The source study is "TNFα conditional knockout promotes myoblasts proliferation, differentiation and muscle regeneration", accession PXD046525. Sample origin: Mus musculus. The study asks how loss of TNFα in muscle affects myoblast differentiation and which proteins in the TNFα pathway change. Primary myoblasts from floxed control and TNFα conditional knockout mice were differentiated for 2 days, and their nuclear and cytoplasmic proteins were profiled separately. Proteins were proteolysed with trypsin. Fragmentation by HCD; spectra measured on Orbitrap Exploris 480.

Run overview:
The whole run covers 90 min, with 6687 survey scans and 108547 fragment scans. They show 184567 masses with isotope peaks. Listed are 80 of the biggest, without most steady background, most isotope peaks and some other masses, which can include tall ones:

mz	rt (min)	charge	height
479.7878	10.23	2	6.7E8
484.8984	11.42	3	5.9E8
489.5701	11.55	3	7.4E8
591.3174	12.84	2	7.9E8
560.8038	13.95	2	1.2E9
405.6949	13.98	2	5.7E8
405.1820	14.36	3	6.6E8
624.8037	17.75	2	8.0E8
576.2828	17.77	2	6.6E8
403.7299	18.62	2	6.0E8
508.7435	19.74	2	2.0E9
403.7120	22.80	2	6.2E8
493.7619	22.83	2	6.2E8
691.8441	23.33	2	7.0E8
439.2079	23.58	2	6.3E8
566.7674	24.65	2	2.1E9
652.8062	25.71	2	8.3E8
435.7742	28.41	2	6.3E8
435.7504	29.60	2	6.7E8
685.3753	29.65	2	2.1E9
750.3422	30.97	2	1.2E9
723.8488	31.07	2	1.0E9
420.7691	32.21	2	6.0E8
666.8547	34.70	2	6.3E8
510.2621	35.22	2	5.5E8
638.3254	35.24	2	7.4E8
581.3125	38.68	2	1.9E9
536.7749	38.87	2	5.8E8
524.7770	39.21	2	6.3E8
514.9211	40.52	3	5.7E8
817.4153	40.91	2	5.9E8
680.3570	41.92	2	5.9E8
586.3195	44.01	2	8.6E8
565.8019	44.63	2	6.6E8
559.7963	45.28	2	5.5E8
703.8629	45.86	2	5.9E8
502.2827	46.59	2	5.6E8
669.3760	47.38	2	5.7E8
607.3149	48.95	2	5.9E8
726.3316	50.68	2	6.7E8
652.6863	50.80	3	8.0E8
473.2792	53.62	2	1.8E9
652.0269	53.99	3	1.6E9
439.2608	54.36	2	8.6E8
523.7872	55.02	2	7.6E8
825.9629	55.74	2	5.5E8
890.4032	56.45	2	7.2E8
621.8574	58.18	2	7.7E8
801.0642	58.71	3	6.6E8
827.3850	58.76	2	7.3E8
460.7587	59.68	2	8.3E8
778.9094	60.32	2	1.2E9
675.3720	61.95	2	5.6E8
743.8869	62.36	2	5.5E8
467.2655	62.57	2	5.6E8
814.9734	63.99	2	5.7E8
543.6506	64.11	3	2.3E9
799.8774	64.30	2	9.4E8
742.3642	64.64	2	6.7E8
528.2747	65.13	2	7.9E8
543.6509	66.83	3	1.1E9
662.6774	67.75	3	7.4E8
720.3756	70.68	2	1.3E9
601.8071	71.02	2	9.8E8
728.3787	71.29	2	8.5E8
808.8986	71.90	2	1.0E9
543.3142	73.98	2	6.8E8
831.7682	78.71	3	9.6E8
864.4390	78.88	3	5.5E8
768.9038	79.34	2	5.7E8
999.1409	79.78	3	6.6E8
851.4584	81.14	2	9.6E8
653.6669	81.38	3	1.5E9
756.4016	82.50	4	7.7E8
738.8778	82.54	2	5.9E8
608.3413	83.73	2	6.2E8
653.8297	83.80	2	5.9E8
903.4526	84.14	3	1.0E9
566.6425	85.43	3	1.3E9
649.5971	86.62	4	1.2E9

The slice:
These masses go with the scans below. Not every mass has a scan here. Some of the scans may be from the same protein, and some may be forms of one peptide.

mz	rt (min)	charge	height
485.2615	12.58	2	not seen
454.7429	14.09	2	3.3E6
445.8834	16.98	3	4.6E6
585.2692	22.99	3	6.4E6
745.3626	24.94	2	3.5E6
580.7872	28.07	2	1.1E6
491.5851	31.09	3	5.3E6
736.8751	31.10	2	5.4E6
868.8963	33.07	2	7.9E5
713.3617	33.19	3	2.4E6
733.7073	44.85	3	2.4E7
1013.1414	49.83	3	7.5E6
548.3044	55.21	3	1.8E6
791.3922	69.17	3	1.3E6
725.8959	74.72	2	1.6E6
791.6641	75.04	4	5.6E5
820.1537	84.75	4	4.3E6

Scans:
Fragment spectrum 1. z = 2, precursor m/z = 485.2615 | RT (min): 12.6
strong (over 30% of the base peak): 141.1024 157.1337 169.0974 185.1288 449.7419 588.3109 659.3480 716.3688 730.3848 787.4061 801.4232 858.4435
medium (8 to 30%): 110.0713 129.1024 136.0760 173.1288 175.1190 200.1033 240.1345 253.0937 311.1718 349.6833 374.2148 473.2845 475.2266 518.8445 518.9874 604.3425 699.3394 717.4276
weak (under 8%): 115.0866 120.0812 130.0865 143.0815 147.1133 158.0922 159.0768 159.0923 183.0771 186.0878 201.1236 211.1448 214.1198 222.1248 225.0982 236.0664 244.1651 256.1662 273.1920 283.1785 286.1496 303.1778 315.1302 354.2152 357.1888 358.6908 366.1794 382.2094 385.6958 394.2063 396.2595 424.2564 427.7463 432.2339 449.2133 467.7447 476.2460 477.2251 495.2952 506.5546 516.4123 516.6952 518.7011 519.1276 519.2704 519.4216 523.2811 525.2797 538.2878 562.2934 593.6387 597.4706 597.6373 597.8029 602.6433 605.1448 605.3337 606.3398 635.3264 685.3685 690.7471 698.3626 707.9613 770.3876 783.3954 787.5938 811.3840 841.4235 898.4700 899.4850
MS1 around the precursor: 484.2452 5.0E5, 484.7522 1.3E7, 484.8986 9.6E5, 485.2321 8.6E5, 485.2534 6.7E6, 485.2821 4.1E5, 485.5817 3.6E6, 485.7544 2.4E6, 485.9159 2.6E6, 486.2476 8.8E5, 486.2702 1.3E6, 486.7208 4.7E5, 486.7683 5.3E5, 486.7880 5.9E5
Peak identities: 175.1190 -> y1+ +R; 475.2266 -> y4+ +GQD; 588.3109 -> y5+ +L; 659.3480 -> y6+ +A; 730.3848 -> y7+ +A; 801.4232 -> y8+ +A; 898.4700 -> y9+ +P; 449.7419 -> y9++; 169.0974 -> b2+ +AP; 240.1345 -> b3+ +A; 311.1718 -> b4+ +A; 382.2094 -> b5+ +A; 495.2952 -> b6+ +L; 158.0922 -> y1-NH3+; 222.1248 -> b3-H2O+; 141.1024 -> a2+; 283.1785 -> a4+; 354.2152 -> a5+; 214.1198 -> int AAA; 256.1662 -> int AAL; 424.2564 -> int PAAAL
ID: APAAALGQDR 98%

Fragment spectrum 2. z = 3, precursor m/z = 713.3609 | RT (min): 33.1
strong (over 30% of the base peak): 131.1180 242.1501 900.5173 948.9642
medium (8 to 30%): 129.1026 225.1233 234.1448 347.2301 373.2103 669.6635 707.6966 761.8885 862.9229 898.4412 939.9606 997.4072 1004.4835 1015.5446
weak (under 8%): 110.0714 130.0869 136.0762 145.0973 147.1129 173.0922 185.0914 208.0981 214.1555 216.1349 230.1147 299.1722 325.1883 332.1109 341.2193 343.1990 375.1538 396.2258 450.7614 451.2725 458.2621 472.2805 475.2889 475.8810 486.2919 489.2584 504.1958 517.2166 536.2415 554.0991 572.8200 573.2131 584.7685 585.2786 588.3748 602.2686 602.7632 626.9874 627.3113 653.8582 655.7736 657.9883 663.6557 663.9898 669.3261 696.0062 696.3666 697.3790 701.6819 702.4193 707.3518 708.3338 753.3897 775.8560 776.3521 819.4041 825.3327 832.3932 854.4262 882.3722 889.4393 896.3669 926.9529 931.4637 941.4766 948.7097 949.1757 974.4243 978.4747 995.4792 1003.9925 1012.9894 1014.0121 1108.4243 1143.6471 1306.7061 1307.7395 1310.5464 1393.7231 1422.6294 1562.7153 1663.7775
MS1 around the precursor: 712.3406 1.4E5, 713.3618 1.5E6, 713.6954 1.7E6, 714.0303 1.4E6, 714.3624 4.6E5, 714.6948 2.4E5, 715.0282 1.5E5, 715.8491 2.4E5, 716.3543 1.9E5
Peak identities: 147.1129 -> y1+ +K; 234.1448 -> y2+ +S; 347.2301 -> y3+ +L; 475.2889 -> y4+ +Q; 588.3748 -> y5+ +I; 702.4193 -> y6+ +N; 900.5173 -> y8+ +PT; 450.7614 -> y8++; 1015.5446 -> y9+ +D; 1143.6471 -> y10+ +K; 1306.7061 -> y11+ +Y; 653.8582 -> y11++; 1393.7231 -> y12+ +S; 697.3790 -> y12++; 761.8885 -> y13++ +E; 819.4041 -> y14++ +D; 862.9229 -> y15++ +S; 898.4412 -> y16++ +A; 948.9642 -> y17++ +T; 1012.9894 -> y18++ +Q; 242.1501 -> b2+ +LQ; 343.1990 -> b3+ +T; 775.8560 -> b14++; 1663.7775 -> b15+ +I; 832.3932 -> b15++; 129.1026 -> y1-H2O+; 130.0869 -> y1-NH3+; 216.1349 -> y2-H2O+; 458.2621 -> y4-NH3+; 753.3897 -> y13-NH3++; 889.4393 -> y16-H2O++; 939.9606 -> y17-H2O++; 1003.9925 -> y18-H2O++; 1004.4835 -> y18-NH3++; 225.1233 -> b2-NH3+; 325.1883 -> b3-H2O+; 396.2258 -> b4-H2O+; 214.1555 -> a2+; 707.3518 -> p-H2O+++; 707.6966 -> p-NH3+++; 145.0973 -> int TA-CO; 173.0922 -> int TA; 230.1147 -> int QT; 332.1109 -> int SDE; 375.1538 -> int TASD; 136.0762 -> immonium Y; 776.3521 -> b14++ isotope
ID: LQTASDESYKDPTNIQLSK 99%

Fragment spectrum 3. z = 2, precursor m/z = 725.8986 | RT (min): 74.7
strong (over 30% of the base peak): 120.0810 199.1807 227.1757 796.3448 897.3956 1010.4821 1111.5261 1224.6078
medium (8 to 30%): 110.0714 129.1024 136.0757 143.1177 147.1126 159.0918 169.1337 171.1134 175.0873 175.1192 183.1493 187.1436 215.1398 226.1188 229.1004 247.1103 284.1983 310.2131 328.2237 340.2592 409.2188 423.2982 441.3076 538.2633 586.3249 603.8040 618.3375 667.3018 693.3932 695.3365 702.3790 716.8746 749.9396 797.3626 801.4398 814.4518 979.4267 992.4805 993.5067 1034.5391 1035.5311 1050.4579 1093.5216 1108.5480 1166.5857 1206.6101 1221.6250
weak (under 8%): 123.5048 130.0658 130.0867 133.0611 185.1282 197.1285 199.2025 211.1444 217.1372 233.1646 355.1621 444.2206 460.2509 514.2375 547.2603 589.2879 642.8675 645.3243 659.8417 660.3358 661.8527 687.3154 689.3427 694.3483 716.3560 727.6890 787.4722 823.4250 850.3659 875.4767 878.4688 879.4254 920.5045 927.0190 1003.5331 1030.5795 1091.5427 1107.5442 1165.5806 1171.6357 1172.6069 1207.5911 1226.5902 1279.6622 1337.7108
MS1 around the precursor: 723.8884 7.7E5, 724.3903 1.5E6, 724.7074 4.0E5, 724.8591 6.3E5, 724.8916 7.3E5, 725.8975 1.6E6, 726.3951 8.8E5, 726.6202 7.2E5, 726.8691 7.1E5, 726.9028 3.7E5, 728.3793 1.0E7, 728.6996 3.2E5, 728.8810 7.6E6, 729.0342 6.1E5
Peak identities: 175.1192 -> y1+ +R; 409.2188 -> y3+ +FS; 538.2633 -> y4+ +E; 667.3018 -> y5+ +E; 796.3448 -> y6+ +E; 897.3956 -> y7+ +T; 1010.4821 -> y8+ +L; 1111.5261 -> y9+ +T; 1224.6078 -> y10+ +L; 1337.7108 -> y11+ +L; 227.1757 -> b2+ +LL; 340.2592 -> b3+ +L; 441.3076 -> b4+ +T; 992.4805 -> y8-H2O+; 1093.5216 -> y9-H2O+; 547.2603 -> y9-H2O++; 1206.6101 -> y10-H2O+; 1207.5911 -> y10-NH3+; 603.8040 -> y10-H2O++; 423.2982 -> b4-H2O+; 1171.6357 -> b10-H2O+; 199.1807 -> a2+; 187.1436 -> int LT-CO; 197.1285 -> int LT-H2O; 215.1398 -> int LT; 310.2131 -> int LLT-H2O; 328.2237 -> int LLT; 120.0810 -> immonium F
ID: LLLTLTEEEFSR 90%

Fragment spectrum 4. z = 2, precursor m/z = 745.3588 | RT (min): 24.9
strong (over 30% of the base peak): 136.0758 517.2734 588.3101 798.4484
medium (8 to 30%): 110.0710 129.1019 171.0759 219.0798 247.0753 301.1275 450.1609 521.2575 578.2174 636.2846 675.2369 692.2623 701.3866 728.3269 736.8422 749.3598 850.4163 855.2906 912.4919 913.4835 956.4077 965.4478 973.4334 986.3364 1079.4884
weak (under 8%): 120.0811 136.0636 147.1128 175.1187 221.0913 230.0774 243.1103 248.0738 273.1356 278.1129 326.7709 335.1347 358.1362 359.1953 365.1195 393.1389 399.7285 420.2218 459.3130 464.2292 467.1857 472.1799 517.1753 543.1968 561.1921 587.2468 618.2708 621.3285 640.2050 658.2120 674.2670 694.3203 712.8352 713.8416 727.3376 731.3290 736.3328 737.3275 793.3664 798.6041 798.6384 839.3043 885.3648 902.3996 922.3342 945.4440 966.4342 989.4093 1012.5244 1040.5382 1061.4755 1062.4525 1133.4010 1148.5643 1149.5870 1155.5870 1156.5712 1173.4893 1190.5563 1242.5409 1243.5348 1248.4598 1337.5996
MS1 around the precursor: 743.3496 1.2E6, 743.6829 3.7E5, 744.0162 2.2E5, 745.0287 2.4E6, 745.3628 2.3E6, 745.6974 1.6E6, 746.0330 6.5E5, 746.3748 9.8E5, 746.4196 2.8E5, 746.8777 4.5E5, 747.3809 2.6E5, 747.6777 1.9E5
Peak identities: 175.1187 -> y1+ +R; 420.2218 -> y4+ +STG; 517.2734 -> y5+ +P; 588.3101 -> y6+ +A; 701.3866 -> y7+ +L; 798.4484 -> y8+ +P; 399.7285 -> y8++; 912.4919 -> y9+ +N; 1040.5382 -> y10+ +Q; 1155.5870 -> y11+ +D; 221.0913 -> b2+ +YG; 335.1347 -> b3+ +N; 450.1609 -> b4+ +D; 578.2174 -> b5+ +Q; 692.2623 -> b6+ +N; 902.3996 -> b8+ +PL; 973.4334 -> b9+ +A; 561.1921 -> b5-NH3+; 675.2369 -> b6-NH3+; 885.3648 -> b8-NH3+; 956.4077 -> b9-NH3+; 945.4440 -> a9+; 736.8422 -> p-NH3++; 230.0774 -> int ND; 472.1799 -> int NDQN; 136.0758 -> immonium Y
ID: YGNDQNPLAPSTGR 99%
Apparently also in the isolation window: GANDFMC(cam)DEM(ox)ER, charge 2, m/z 745.77; its peaks: 243.1103 -> b3+; 358.1362 -> b4+; 855.2906 -> y6+; 986.3364 -> y7+; 1133.4010 -> y8+

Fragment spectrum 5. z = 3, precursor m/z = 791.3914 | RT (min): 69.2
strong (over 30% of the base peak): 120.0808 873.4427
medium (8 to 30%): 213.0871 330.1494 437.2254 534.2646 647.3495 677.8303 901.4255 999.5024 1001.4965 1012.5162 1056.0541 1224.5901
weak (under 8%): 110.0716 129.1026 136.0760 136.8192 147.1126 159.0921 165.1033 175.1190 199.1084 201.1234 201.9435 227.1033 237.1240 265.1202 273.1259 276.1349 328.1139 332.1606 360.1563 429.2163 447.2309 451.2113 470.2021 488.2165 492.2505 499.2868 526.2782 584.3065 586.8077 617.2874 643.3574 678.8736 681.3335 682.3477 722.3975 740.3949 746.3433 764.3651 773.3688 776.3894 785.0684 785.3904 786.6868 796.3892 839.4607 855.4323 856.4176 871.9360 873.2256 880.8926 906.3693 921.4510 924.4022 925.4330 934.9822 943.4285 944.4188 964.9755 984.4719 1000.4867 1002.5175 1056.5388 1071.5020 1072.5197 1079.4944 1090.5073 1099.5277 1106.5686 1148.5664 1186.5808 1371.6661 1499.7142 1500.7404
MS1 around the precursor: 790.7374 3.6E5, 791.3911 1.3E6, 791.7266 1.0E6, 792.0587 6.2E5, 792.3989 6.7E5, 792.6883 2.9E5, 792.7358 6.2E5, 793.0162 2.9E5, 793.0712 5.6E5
Peak identities: 175.1190 -> y1+ +R; 447.2309 -> y5+; 534.2646 -> y6+ +S; 647.3495 -> y7+ +L; 776.3894 -> y8+ +E; 873.4427 -> y9+ +P; 437.2254 -> y9++; 1001.4965 -> y10+ +Q; 1148.5664 -> y11+ +F; 273.1259 -> b2+ +(ac)-MV; 330.1494 -> b3+ +G; 429.2163 -> b4+ +V; 1012.5162 -> b10+; 1224.5901 -> b12+ +PD; 1371.6661 -> b13+ +F; 1499.7142 -> b14+ +Q; 1099.5277 -> b22++; 855.4323 -> y9-H2O+; 856.4176 -> y9-NH3+; 984.4719 -> y10-NH3+; 492.2505 -> y10-H2O++; 677.8303 -> b13-NH3++; 1090.5073 -> b22-H2O++; 785.3904 -> p-H2O+++; 1186.5808 -> p++; 199.1084 -> int PE-CO; 201.1234 -> int LS; 213.0871 -> int DP; 227.1033 -> int PE; 276.1349 -> int FQ; 328.1139 -> int DPD; 360.1563 -> int PDF; 488.2165 -> int PDFQ; 120.0808 -> immonium F
ID: (ac)-MVGVKPVGSDPDFQPELSGAGSR 99%

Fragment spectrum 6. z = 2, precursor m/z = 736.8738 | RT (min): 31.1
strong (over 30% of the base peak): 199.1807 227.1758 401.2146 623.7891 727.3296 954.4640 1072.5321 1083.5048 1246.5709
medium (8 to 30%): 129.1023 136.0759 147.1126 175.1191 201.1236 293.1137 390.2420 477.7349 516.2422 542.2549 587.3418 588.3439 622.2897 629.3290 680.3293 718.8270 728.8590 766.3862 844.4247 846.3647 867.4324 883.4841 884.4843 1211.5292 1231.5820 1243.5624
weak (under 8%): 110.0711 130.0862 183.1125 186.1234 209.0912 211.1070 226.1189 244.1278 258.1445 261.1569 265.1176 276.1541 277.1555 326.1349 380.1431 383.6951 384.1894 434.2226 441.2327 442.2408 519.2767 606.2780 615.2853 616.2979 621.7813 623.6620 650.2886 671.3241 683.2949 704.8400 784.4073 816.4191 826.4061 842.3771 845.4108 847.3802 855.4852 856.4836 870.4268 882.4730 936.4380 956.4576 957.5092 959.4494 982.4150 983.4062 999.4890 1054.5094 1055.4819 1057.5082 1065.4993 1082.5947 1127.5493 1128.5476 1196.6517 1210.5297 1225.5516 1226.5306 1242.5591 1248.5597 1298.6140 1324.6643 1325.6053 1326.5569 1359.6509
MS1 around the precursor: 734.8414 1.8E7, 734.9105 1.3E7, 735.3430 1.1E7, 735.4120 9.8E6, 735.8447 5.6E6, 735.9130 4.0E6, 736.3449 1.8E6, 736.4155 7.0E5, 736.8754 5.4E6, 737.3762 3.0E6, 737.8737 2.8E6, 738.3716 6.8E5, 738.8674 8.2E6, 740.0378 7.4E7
Peak identities: 175.1191 -> y1+ +R; 401.2146 -> y3+ +PE; 516.2422 -> y4+ +D; 629.3290 -> y5+ +L; 766.3862 -> y6+ +H; 383.6951 -> y6++; 867.4324 -> y7+ +T; 434.2226 -> y7++; 954.4640 -> y8+ +S; 477.7349 -> y8++; 1083.5048 -> y9+ +E; 542.2549 -> y9++; 1246.5709 -> y10+ +Y; 623.7891 -> y10++; 1359.6509 -> y11+ +L; 680.3293 -> y11++; 227.1758 -> b2+ +IL; 390.2420 -> b3+ +Y; 519.2767 -> b4+ +E; 844.4247 -> b7+ +STH; 957.5092 -> b8+ +L; 1072.5321 -> b9+ +D; 1298.6140 -> b11+ +PE; 384.1894 -> y3-NH3+; 1065.4993 -> y9-H2O+; 615.2853 -> y10-NH3++; 671.3241 -> y11-H2O++; 826.4061 -> b7-H2O+; 1054.5094 -> b9-H2O+; 199.1807 -> a2+; 265.1176 -> int YE-CO; 277.1555 -> int LY; 293.1137 -> int YE; 380.1431 -> int YES; 110.0711 -> immonium H; 136.0759 -> immonium Y
ID: ILYESTHLDPER 99%

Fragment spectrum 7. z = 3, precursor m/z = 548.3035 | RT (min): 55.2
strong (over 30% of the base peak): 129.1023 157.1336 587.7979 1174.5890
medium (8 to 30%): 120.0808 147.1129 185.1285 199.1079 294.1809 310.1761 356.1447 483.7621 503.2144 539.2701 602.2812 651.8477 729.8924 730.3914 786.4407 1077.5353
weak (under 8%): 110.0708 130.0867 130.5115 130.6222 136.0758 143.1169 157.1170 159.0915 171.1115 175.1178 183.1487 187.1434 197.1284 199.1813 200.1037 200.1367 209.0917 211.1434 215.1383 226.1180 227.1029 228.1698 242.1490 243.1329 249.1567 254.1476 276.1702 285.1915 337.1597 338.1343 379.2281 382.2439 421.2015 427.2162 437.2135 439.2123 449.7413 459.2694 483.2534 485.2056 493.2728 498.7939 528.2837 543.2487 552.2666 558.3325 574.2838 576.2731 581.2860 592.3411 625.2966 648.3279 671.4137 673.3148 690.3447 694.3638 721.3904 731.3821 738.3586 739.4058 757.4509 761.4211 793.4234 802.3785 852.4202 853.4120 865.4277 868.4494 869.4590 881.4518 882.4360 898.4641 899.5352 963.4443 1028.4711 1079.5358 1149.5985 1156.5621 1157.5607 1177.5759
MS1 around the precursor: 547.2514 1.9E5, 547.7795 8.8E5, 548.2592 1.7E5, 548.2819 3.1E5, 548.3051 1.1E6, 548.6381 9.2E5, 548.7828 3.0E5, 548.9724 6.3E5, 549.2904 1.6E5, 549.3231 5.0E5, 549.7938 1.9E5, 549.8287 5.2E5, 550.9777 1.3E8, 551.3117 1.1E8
Peak identities: 147.1129 -> y1+ +K; 310.1761 -> y2+ +Y; 439.2123 -> y3+ +E; 625.2966 -> y4+ +W; 852.4202 -> y6+ +NL; 1077.5353 -> y8+ +PQ; 539.2701 -> y8++; 1174.5890 -> y9+ +P; 587.7979 -> y9++; 651.8477 -> y10++ +K; 729.8924 -> y12++ +GV; 786.4407 -> y13++ +L; 185.1285 -> b2+ +AL; 242.1490 -> b3+ +G; 129.1023 -> y1-H2O+; 130.0867 -> y1-NH3+; 421.2015 -> y3-H2O+; 963.4443 -> y7-NH3+; 1156.5621 -> y9-H2O+; 1157.5607 -> y9-NH3+; 157.1336 -> a2+; 143.1169 -> int LG-CO; 171.1115 -> int LG; 226.1180 -> int PQ; 228.1698 -> int VK; 285.1915 -> int GVK; 382.2439 -> int GVKP; 437.2135 -> int PPQN; 136.0758 -> immonium Y; 159.0915 -> immonium W; 730.3914 -> y12++ isotope
ID: ALGVKPPQNLWEYK 99%

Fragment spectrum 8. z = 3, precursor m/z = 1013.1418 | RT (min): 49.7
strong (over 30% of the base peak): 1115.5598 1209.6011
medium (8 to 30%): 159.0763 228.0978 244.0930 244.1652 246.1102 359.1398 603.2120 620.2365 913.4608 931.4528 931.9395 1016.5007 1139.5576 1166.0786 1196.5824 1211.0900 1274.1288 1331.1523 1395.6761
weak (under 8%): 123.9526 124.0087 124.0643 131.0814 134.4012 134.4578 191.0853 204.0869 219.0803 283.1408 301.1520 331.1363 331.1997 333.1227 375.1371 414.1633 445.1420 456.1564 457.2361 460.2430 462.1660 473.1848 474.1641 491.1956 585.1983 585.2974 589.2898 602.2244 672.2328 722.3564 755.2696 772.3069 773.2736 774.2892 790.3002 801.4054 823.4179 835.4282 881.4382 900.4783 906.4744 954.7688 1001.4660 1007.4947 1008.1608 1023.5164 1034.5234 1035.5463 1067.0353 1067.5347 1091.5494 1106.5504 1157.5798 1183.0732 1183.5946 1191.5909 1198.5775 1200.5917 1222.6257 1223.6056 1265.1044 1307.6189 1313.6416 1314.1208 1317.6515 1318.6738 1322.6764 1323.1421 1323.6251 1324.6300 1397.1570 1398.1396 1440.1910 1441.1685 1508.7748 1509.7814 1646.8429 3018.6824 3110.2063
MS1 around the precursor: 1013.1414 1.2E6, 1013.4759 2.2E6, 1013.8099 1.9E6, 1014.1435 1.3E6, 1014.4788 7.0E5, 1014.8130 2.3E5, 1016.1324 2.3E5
Peak identities: 244.1652 -> y2+ +PK; 331.1997 -> y3+ +S; 460.2430 -> y4+ +E; 589.2898 -> y5+ +E; 913.4608 -> y8+ +PNL; 457.2361 -> y8++; 1139.5576 -> y10+ +PE; 1196.5824 -> y11+ +G; 1324.6300 -> y12+ +Q; 1395.6761 -> y13+ +A; 1508.7748 -> y14+ +I; 823.4179 -> y15++ +H; 931.4528 -> y17++ +TD; 1016.5007 -> y19++ +GI; 1067.0353 -> y20++ +T; 1115.5598 -> y21++ +P; 1166.0786 -> y22++ +T; 1209.6011 -> y23++ +S; 1274.1288 -> y24++ +E; 1331.1523 -> y25++ +N; 1440.1910 -> y27++ +SM; 159.0763 -> b2+ +SA; 246.1102 -> b3+ +S; 491.1956 -> b5+ +MN; 620.2365 -> b6+ +E; 1307.6189 -> y12-NH3+; 1007.4947 -> y19-H2O++; 1106.5504 -> y21-H2O++; 1157.5798 -> y22-NH3++; 1200.5917 -> y23-H2O++; 1265.1044 -> y24-H2O++; 228.0978 -> b3-H2O+; 359.1398 -> b4-H2O+; 473.1848 -> b5-H2O+; 474.1641 -> b5-NH3+; 602.2244 -> b6-H2O+; 603.2120 -> b6-NH3+; 790.3002 -> b8-H2O+; 131.0814 -> a2+; 191.0853 -> int SM-CO; 219.0803 -> int SM; 244.0930 -> int NE; 283.1408 -> int QGP; 333.1227 -> int SMN; 375.1371 -> int MNE; 462.1660 -> int SMNE; 1067.5347 -> y20++ isotope; 1509.7814 -> y14+ isotope
ID: SASMNESTPTGITDHIAQGPEPNLEESPK 99%

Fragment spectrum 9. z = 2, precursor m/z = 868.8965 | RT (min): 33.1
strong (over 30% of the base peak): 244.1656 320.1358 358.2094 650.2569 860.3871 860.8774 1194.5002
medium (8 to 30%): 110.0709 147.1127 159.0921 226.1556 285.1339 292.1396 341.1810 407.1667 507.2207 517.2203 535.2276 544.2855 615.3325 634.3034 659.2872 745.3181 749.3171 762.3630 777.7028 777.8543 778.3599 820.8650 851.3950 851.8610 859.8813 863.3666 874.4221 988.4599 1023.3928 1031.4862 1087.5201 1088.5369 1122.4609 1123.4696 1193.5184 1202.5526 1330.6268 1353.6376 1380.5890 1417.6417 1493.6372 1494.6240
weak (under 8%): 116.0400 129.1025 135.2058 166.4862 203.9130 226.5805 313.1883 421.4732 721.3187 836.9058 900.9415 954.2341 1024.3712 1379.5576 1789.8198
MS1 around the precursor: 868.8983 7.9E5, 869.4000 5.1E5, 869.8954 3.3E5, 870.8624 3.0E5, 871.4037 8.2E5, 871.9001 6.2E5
Peak identities: 147.1127 -> y1+ +K; 244.1656 -> y2+ +P; 358.2094 -> y3+ +N; 544.2855 -> y4+ +W; 615.3325 -> y5+ +A; 874.4221 -> y7+ +C(cam)V; 988.4599 -> y8+ +N; 1087.5201 -> y9+ +V; 1202.5526 -> y10+ +D; 1330.6268 -> y11+ +Q; 1417.6417 -> y12+ +S; 777.8543 -> y13++ +H; 320.1358 -> b3+ +(pyro)-QAH; 407.1667 -> b4+ +S; 535.2276 -> b5+ +Q; 650.2569 -> b6+ +D; 749.3171 -> b7+ +V; 863.3666 -> b8+ +N; 1023.3928 -> b9+ +C(cam); 1122.4609 -> b10+ +V; 1193.5184 -> b11+ +A; 1379.5576 -> b12+ +W; 1493.6372 -> b13+ +N; 129.1025 -> y1-H2O+; 226.1556 -> y2-H2O+; 341.1810 -> y3-NH3+; 517.2203 -> b5-H2O+; 292.1396 -> a3+; 859.8813 -> p-H2O++; 860.3871 -> p-NH3++; 110.0709 -> immonium H; 159.0921 -> immonium W; 778.3599 -> y13++ isotope; 1123.4696 -> b10+ isotope
ID: (pyro)-QAHSQDVNC(cam)VAWNPK 99%

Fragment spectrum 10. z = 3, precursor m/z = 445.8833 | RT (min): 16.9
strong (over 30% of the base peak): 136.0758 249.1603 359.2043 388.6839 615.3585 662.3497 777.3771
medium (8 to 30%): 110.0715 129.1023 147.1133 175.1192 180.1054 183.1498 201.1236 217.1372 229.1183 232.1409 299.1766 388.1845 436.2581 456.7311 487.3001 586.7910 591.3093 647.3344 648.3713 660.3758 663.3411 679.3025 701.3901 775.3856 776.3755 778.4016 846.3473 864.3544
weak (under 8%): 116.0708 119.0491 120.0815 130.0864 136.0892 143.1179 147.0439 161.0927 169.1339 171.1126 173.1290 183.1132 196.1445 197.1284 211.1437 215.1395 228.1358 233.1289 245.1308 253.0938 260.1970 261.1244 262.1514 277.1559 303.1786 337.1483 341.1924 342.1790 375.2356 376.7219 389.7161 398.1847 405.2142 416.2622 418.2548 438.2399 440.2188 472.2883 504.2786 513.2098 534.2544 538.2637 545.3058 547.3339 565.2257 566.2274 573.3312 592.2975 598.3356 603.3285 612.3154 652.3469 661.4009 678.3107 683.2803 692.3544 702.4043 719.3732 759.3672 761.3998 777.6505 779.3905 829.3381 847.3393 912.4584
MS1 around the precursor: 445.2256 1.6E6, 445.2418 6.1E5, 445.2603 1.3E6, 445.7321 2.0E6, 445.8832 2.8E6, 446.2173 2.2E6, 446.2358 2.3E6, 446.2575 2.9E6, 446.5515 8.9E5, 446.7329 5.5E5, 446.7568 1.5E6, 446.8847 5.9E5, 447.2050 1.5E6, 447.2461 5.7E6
Peak identities: 175.1192 -> y1+ +R; 262.1514 -> y2+ +S; 359.2043 -> y3+ +P; 180.1054 -> y3++; 472.2883 -> y4+ +I; 573.3312 -> y5+ +T; 660.3758 -> y6+ +S; 912.4584 -> y8+ +HD; 456.7311 -> y8++; 538.2637 -> y9++ +Y; 586.7910 -> y10++ +P; 261.1244 -> b2+ +YP; 864.3544 -> b7+; 341.1924 -> y3-H2O+; 342.1790 -> y3-NH3+; 228.1358 -> y4-NH3++; 846.3473 -> b7-H2O+; 233.1289 -> a2+; 398.1847 -> int PYH; 513.2098 -> int PYHD; 110.0715 -> immonium H; 136.0758 -> immonium Y
ID: YPYHDSTIPSR 99%

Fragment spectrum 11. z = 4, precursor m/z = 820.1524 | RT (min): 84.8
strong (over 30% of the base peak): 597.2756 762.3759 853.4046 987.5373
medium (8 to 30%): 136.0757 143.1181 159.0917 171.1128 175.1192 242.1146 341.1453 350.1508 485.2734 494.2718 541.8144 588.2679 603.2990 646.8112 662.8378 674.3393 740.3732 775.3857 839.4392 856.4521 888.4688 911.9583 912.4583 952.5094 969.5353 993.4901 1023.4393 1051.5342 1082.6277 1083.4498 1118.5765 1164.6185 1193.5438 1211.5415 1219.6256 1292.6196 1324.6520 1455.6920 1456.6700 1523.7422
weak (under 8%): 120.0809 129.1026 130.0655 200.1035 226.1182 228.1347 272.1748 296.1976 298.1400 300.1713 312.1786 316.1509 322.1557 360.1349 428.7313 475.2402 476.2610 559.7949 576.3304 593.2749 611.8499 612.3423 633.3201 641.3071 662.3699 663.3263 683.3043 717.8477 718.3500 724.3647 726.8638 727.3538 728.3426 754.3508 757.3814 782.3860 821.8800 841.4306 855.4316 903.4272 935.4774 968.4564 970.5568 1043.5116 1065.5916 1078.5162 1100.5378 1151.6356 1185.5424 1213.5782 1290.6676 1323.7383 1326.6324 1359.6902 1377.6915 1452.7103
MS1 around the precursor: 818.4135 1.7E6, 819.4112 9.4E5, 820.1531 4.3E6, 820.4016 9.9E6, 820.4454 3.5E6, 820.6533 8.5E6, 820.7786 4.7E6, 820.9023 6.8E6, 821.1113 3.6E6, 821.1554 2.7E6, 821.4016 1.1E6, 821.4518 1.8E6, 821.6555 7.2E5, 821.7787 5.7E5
Peak identities: 175.1192 -> y1+ +R; 312.1786 -> y2+ +H; 475.2402 -> y3+ +Y; 603.2990 -> y4+ +Q; 674.3393 -> y5+ +A; 775.3857 -> y6+ +T; 888.4688 -> y7+ +L; 1051.5342 -> y8+ +Y; 1164.6185 -> y9+ +L; 1324.6520 -> y10+ +C(cam); 1452.7103 -> y11+ +Q; 726.8638 -> y11++; 1523.7422 -> y12+ +A; 762.3759 -> y12++; 911.9583 -> y14++ +WL; 993.4901 -> y15++ +Y; 1100.5378 -> y17++ +DV; 171.1128 -> b2+ +VA; 724.3647 -> b7+; 853.4046 -> b8+ +E; 1078.5162 -> b10+ +PQ; 1193.5438 -> b11+ +D; 597.2756 -> b11++; 1292.6196 -> b12+ +V; 646.8112 -> b12++; 1455.6920 -> b13+ +Y; 728.3426 -> b13++; 757.3814 -> y6-H2O+; 717.8477 -> y11-H2O++; 718.3500 -> y11-NH3++; 588.2679 -> b11-H2O++; 143.1181 -> a2+; 200.1035 -> int AQ; 226.1182 -> int PQ; 272.1748 -> int WL-CO; 300.1713 -> int WL; 322.1557 -> int YW-CO; 341.1453 -> int PQD; 350.1508 -> int YW; 360.1349 -> int AQC(cam); 136.0757 -> immonium Y; 159.0917 -> immonium W; 912.4583 -> y14++ isotope
ID: VASLSHEEPQDVYWLAQC(cam)LYLTAQYHR 99%
Apparently also in the isolation window: LNSNTQVVLLSATMPSDVLEVTK, charge 3, m/z 820.44; its peaks: 228.1347 -> b2+; 856.4521 -> b8+; 969.5353 -> b9+; 987.5373 -> y9+; 1082.6277 -> b10+; 1118.5765 -> y10+; 1219.6256 -> y11+; 1290.6676 -> y12+; 1377.6915 -> y13+

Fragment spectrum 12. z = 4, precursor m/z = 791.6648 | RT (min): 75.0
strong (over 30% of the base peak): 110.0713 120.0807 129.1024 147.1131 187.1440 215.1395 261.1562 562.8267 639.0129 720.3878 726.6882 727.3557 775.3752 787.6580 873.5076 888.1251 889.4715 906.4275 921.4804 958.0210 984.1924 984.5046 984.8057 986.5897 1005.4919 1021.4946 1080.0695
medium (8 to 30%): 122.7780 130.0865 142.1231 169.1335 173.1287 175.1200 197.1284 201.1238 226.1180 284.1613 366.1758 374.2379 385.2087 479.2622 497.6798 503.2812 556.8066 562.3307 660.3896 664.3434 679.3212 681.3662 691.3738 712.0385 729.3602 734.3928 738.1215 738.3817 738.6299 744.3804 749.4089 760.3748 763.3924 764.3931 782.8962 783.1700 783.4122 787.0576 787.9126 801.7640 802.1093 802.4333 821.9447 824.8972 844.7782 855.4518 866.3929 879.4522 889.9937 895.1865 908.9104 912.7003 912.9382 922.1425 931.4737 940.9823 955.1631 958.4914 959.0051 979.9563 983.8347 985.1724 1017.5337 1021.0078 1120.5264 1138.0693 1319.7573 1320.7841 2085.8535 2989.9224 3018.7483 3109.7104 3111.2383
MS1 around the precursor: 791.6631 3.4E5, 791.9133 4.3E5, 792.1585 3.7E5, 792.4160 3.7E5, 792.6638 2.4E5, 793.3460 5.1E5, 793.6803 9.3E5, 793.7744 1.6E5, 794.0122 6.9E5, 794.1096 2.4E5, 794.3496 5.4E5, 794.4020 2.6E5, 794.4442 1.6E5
Peak identities: 147.1131 -> y1+ +K; 261.1562 -> y2+ +N; 374.2379 -> y3+ +L; 503.2812 -> y4+ +E; 873.5076 -> y8+; 986.5897 -> y9+ +I; 562.3307 -> y10++ +H; 1319.7573 -> y12+ +PV; 660.3896 -> y12++; 889.4715 -> y16++; 958.0210 -> y17++ +H; 639.0129 -> y17+++; 1080.0695 -> y19++ +PF; 720.3878 -> y19+++; 888.1251 -> y23+++; 983.8347 -> y26+++ +STV; 1017.5337 -> y27+++ +T; 763.3924 -> y27++++; 215.1395 -> b2+ +LT; 1005.4919 -> b9+; 729.3602 -> b13++; 866.3929 -> b15++ +NC(cam); 1021.0078 -> b18++ +LPV; 726.6882 -> b19+++ +H; 764.3931 -> b20+++ +I; 129.1024 -> y1-H2O+; 130.0865 -> y1-NH3+; 197.1284 -> b2-H2O+; 284.1613 -> b3-H2O+; 385.2087 -> b4-H2O+; 187.1440 -> a2+; 173.1287 -> int TV-CO; 201.1238 -> int TV; 110.0713 -> immonium H; 120.0807 -> immonium F
ID: LTSTVMEKDPFHANC(cam)LPVHIGTLVELNK 99%

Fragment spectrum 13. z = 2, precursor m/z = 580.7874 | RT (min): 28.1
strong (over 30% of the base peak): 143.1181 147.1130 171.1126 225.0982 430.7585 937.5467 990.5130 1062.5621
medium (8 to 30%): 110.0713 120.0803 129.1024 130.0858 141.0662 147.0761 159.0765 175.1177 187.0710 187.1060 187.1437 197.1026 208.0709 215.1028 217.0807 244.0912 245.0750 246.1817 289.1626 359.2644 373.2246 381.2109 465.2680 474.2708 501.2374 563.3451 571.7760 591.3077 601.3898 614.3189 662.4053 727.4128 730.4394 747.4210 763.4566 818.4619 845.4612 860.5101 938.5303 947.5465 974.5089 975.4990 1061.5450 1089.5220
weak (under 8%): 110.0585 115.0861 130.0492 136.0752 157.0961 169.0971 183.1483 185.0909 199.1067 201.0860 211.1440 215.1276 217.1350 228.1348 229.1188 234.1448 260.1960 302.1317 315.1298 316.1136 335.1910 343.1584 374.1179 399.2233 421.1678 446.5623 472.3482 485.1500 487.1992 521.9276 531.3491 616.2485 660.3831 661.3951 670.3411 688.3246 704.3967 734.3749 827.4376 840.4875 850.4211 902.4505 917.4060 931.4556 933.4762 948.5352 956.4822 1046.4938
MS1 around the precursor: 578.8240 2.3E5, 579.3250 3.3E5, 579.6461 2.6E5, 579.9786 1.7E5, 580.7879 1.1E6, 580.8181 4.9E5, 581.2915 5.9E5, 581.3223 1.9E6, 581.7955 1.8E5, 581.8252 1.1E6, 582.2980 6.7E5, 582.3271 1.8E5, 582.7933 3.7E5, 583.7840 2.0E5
Peak identities: 147.1130 -> y1+ +K; 246.1817 -> y2+ +V; 359.2644 -> y3+ +I; 472.3482 -> y4+ +I; 601.3898 -> y5+ +E; 730.4394 -> y6+ +E; 845.4612 -> y7+ +D; 974.5089 -> y8+ +E; 1089.5220 -> y9+ +D; 187.0710 -> b2+ +AD; 316.1136 -> b3+ +E; 129.1024 -> y1-H2O+; 130.0858 -> y1-NH3+; 827.4376 -> y7-H2O+; 956.4822 -> y8-H2O+; 159.0765 -> a2+; 571.7760 -> p-H2O++
ID: ADEDEEIIVK 99%
Apparently also in the isolation window: VDSPTVTTTLK, charge 2, m/z 581.32; its peaks: 215.1028 -> b2+; 260.1960 -> y2+; 302.1317 -> b3+; 662.4053 -> y6+; 763.4566 -> y7+; 860.5101 -> y8+; 902.4505 -> b9+; 1062.5621 -> y10+

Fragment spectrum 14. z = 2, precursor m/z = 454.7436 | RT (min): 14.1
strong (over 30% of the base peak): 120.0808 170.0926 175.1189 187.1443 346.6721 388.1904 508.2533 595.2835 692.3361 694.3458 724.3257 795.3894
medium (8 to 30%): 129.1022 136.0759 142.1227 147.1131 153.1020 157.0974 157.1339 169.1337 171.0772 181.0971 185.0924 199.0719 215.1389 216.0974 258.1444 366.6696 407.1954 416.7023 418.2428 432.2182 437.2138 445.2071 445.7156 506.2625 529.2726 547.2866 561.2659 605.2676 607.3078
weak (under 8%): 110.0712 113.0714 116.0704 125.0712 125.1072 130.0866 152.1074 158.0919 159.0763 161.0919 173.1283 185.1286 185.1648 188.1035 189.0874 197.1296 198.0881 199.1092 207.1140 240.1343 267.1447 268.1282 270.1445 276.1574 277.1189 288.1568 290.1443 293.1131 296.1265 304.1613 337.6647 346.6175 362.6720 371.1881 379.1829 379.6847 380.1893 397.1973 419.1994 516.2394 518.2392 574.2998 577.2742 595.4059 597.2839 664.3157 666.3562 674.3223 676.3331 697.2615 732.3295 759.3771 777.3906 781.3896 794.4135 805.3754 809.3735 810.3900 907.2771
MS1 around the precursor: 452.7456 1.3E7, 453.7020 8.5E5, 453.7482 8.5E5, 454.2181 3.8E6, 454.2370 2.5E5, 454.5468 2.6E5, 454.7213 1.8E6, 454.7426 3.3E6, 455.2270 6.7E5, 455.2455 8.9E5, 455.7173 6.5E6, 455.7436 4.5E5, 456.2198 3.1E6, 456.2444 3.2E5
Peak identities: 147.1131 -> y1+ +K; 276.1574 -> y2+ +E; 407.1954 -> y3+ +M; 506.2625 -> y4+ +V; 607.3078 -> y5+ +T; 304.1613 -> y5++; 694.3458 -> y6+ +S; 795.3894 -> y7+ +T; 215.1389 -> b2+ +LT; 129.1022 -> y1-H2O+; 130.0866 -> y1-NH3+; 258.1444 -> y2-H2O+; 676.3331 -> y6-H2O+; 777.3906 -> y7-H2O+; 197.1296 -> b2-H2O+; 187.1443 -> a2+; 270.1445 -> int STV-H2O; 288.1568 -> int STV
ID: LTSTVMEK 99%
Apparently also in the isolation window: GGTPSAFDR, charge 2, m/z 454.22; its peaks: 175.1189 -> y1+; 216.0974 -> b3+; 290.1443 -> y2+; 437.2138 -> y3+; 508.2533 -> y4+; 595.2835 -> y5+; 692.3361 -> y6+

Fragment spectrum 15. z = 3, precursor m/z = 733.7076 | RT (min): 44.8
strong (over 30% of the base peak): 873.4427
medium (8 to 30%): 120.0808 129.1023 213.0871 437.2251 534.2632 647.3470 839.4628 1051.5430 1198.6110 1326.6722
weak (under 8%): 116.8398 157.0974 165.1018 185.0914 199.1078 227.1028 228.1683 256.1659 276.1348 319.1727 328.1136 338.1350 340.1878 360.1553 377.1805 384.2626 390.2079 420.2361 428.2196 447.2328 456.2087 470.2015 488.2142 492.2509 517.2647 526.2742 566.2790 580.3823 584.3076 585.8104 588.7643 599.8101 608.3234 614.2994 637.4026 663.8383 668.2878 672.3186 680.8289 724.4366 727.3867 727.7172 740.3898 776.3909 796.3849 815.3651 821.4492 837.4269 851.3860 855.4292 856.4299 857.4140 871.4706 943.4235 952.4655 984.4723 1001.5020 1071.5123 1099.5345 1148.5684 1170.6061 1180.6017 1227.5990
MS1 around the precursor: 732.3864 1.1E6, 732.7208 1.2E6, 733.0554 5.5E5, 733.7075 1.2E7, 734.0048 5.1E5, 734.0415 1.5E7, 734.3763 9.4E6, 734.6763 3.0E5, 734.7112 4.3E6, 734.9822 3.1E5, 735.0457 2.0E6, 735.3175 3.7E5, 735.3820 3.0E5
Against scan 5, the neutral mass is about 173.05 Da lighter. Recurring here: scan 5's y5+, y6+, y7+, y8+, y9+, y9++, y10+ and y11+. Shifted by that mass: scan 5's b3+ to 157.0974 (b2+ here), b4+ to 256.1659 (b3+ here), b10+ to 839.4628 (b9+ here), b12+ to 1051.5430 (b11+ here), b13+ to 1198.6110 (b12+ here).
Peak identities: 319.1727 -> y3+ +GSR; 390.2079 -> y4+ +A; 447.2328 -> y5+ +G; 534.2632 -> y6+ +S; 647.3470 -> y7+ +L; 776.3909 -> y8+ +E; 873.4427 -> y9+ +P; 437.2251 -> y9++; 1001.5020 -> y10+ +Q; 1148.5684 -> y11+ +F; 680.8289 -> y13++ +PD; 157.0974 -> b2+ +VG; 256.1659 -> b3+ +V; 384.2626 -> b4+ +K; 580.3823 -> b6+ +PV; 637.4026 -> b7+ +G; 724.4366 -> b8+ +S; 839.4628 -> b9+ +D; 420.2361 -> b9++; 1051.5430 -> b11+ +PD; 526.2742 -> b11++; 1198.6110 -> b12+ +F; 599.8101 -> b12++; 1326.6722 -> b13+ +Q; 663.8383 -> b13++; 855.4292 -> y9-H2O+; 428.2196 -> y9-H2O++; 984.4723 -> y10-NH3+; 492.2509 -> y10-H2O++; 566.2790 -> y11-NH3++; 672.3186 -> y13-NH3++; 851.3860 -> y17-NH3++; 821.4492 -> b9-H2O+; 517.2647 -> b11-H2O++; 1180.6017 -> b12-H2O+; 129.1023 -> a2+; 228.1683 -> a3+; 185.0914 -> int DP-CO; 199.1078 -> int PE-CO; 213.0871 -> int DP; 227.1028 -> int PE; 276.1348 -> int FQ; 328.1136 -> int DPD; 340.1878 -> int PEL; 360.1553 -> int PDF; 456.2087 -> int PVGSD; 488.2142 -> int PDFQ; 120.0808 -> immonium F; 856.4299 -> y9-H2O+ isotope
ID: VGVKPVGSDPDFQPELSGAGSR 99%

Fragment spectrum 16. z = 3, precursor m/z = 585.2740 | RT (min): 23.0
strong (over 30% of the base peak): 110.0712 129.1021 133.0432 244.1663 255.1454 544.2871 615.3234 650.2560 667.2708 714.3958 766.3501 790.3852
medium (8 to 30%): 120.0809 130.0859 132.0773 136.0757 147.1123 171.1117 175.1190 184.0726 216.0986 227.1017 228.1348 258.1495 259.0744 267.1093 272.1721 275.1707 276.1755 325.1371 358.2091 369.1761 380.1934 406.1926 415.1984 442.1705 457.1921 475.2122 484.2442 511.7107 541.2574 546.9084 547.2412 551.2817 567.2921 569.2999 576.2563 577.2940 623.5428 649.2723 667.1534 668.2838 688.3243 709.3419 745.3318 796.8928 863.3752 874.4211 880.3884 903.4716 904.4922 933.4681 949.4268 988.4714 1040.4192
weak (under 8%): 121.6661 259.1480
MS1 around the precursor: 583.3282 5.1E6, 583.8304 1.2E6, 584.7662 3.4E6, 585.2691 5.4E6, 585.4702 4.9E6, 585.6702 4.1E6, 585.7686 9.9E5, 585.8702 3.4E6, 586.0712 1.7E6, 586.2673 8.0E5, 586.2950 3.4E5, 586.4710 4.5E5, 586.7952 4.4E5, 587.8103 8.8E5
Relative to scan 9, this peptide measures about 17.02 Da heavier. Shared peaks include scan 9's y1+, y2+, y3+, y4+, y5+, y7+ and y8+. Moved by the same mass: that scan's b6+ to 667.2708, b7+ to 766.3501, b8+ to 880.3884, b9+ to 1040.4192.
Peak identities: 147.1123 -> y1+ +K; 244.1663 -> y2+ +P; 358.2091 -> y3+ +N; 544.2871 -> y4+ +W; 615.3234 -> y5+ +A; 714.3958 -> y6+ +V; 874.4211 -> y7+ +C(cam); 988.4714 -> y8+ +N; 709.3419 -> y12++; 667.2708 -> b6+; 766.3501 -> b7+ +V; 880.3884 -> b8+ +N; 1040.4192 -> b9+ +C(cam); 129.1021 -> y1-H2O+; 130.0859 -> y1-NH3+; 649.2723 -> b6-H2O+; 650.2560 -> b6-NH3+; 325.1371 -> b6-H2O++; 863.3752 -> b8-NH3+; 511.7107 -> b9-H2O++; 171.1117 -> int VA; 216.0986 -> int SQ; 110.0712 -> immonium H; 133.0432 -> immonium C(cam)
ID: QAHSQDVNC(cam)VAWNPK 99%

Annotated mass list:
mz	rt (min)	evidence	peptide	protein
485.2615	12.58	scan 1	APAAALGQDR	Emd
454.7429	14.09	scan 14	LTSTVMEK	Cdc16
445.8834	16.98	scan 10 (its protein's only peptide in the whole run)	YPYHDSTIPSR	Plpp1 (rests on one peptide)
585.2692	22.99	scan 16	QAHSQDVNC(cam)VAWNPK	Ciao1
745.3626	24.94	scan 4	YGNDQNPLAPSTGR	Bfar
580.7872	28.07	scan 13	ADEDEEIIVK	Ccz1
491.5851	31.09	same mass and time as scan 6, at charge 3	ILYESTHLDPER	Cox20
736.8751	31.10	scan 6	ILYESTHLDPER	Cox20
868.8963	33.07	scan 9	(pyro)-QAHSQDVNC(cam)VAWNPK	Ciao1
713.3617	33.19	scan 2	LQTASDESYKDPTNIQLSK	a variant or close relative of Sptan1
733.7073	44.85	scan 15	VGVKPVGSDPDFQPELSGAGSR	Txnl1
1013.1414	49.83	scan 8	SASMNESTPTGITDHIAQGPEPNLEESPK	Ociad1
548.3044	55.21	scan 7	ALGVKPPQNLWEYK	Bfar
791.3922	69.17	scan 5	(ac)-MVGVKPVGSDPDFQPELSGAGSR	Txnl1
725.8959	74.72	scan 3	LLLTLTEEEFSR	Bfar
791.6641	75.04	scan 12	LTSTVMEKDPFHANC(cam)LPVHIGTLVELNK	Cdc16
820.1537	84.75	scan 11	VASLSHEEPQDVYWLAQC(cam)LYLTAQYHR	Cdc16

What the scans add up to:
- Scans 3, 4 and 7: 3 peptides of Bifunctional apoptosis regulator (Bfar, Q8R079). These scans cover residues 122-135, 214-225 and 248-261 of its 450 residues.
- Scans 5 and 15: 2 peptides of Thioredoxin-like protein 1 (Txnl1, Q8CDN6). These scans cover residues 1-23 of its 289 residues.
- Scans 11, 12 and 14: 3 peptides of Cell division cycle protein 16 homolog (Cdc16, Q8R349). These scans cover residues 29-55 and 253-280 of its 620 residues.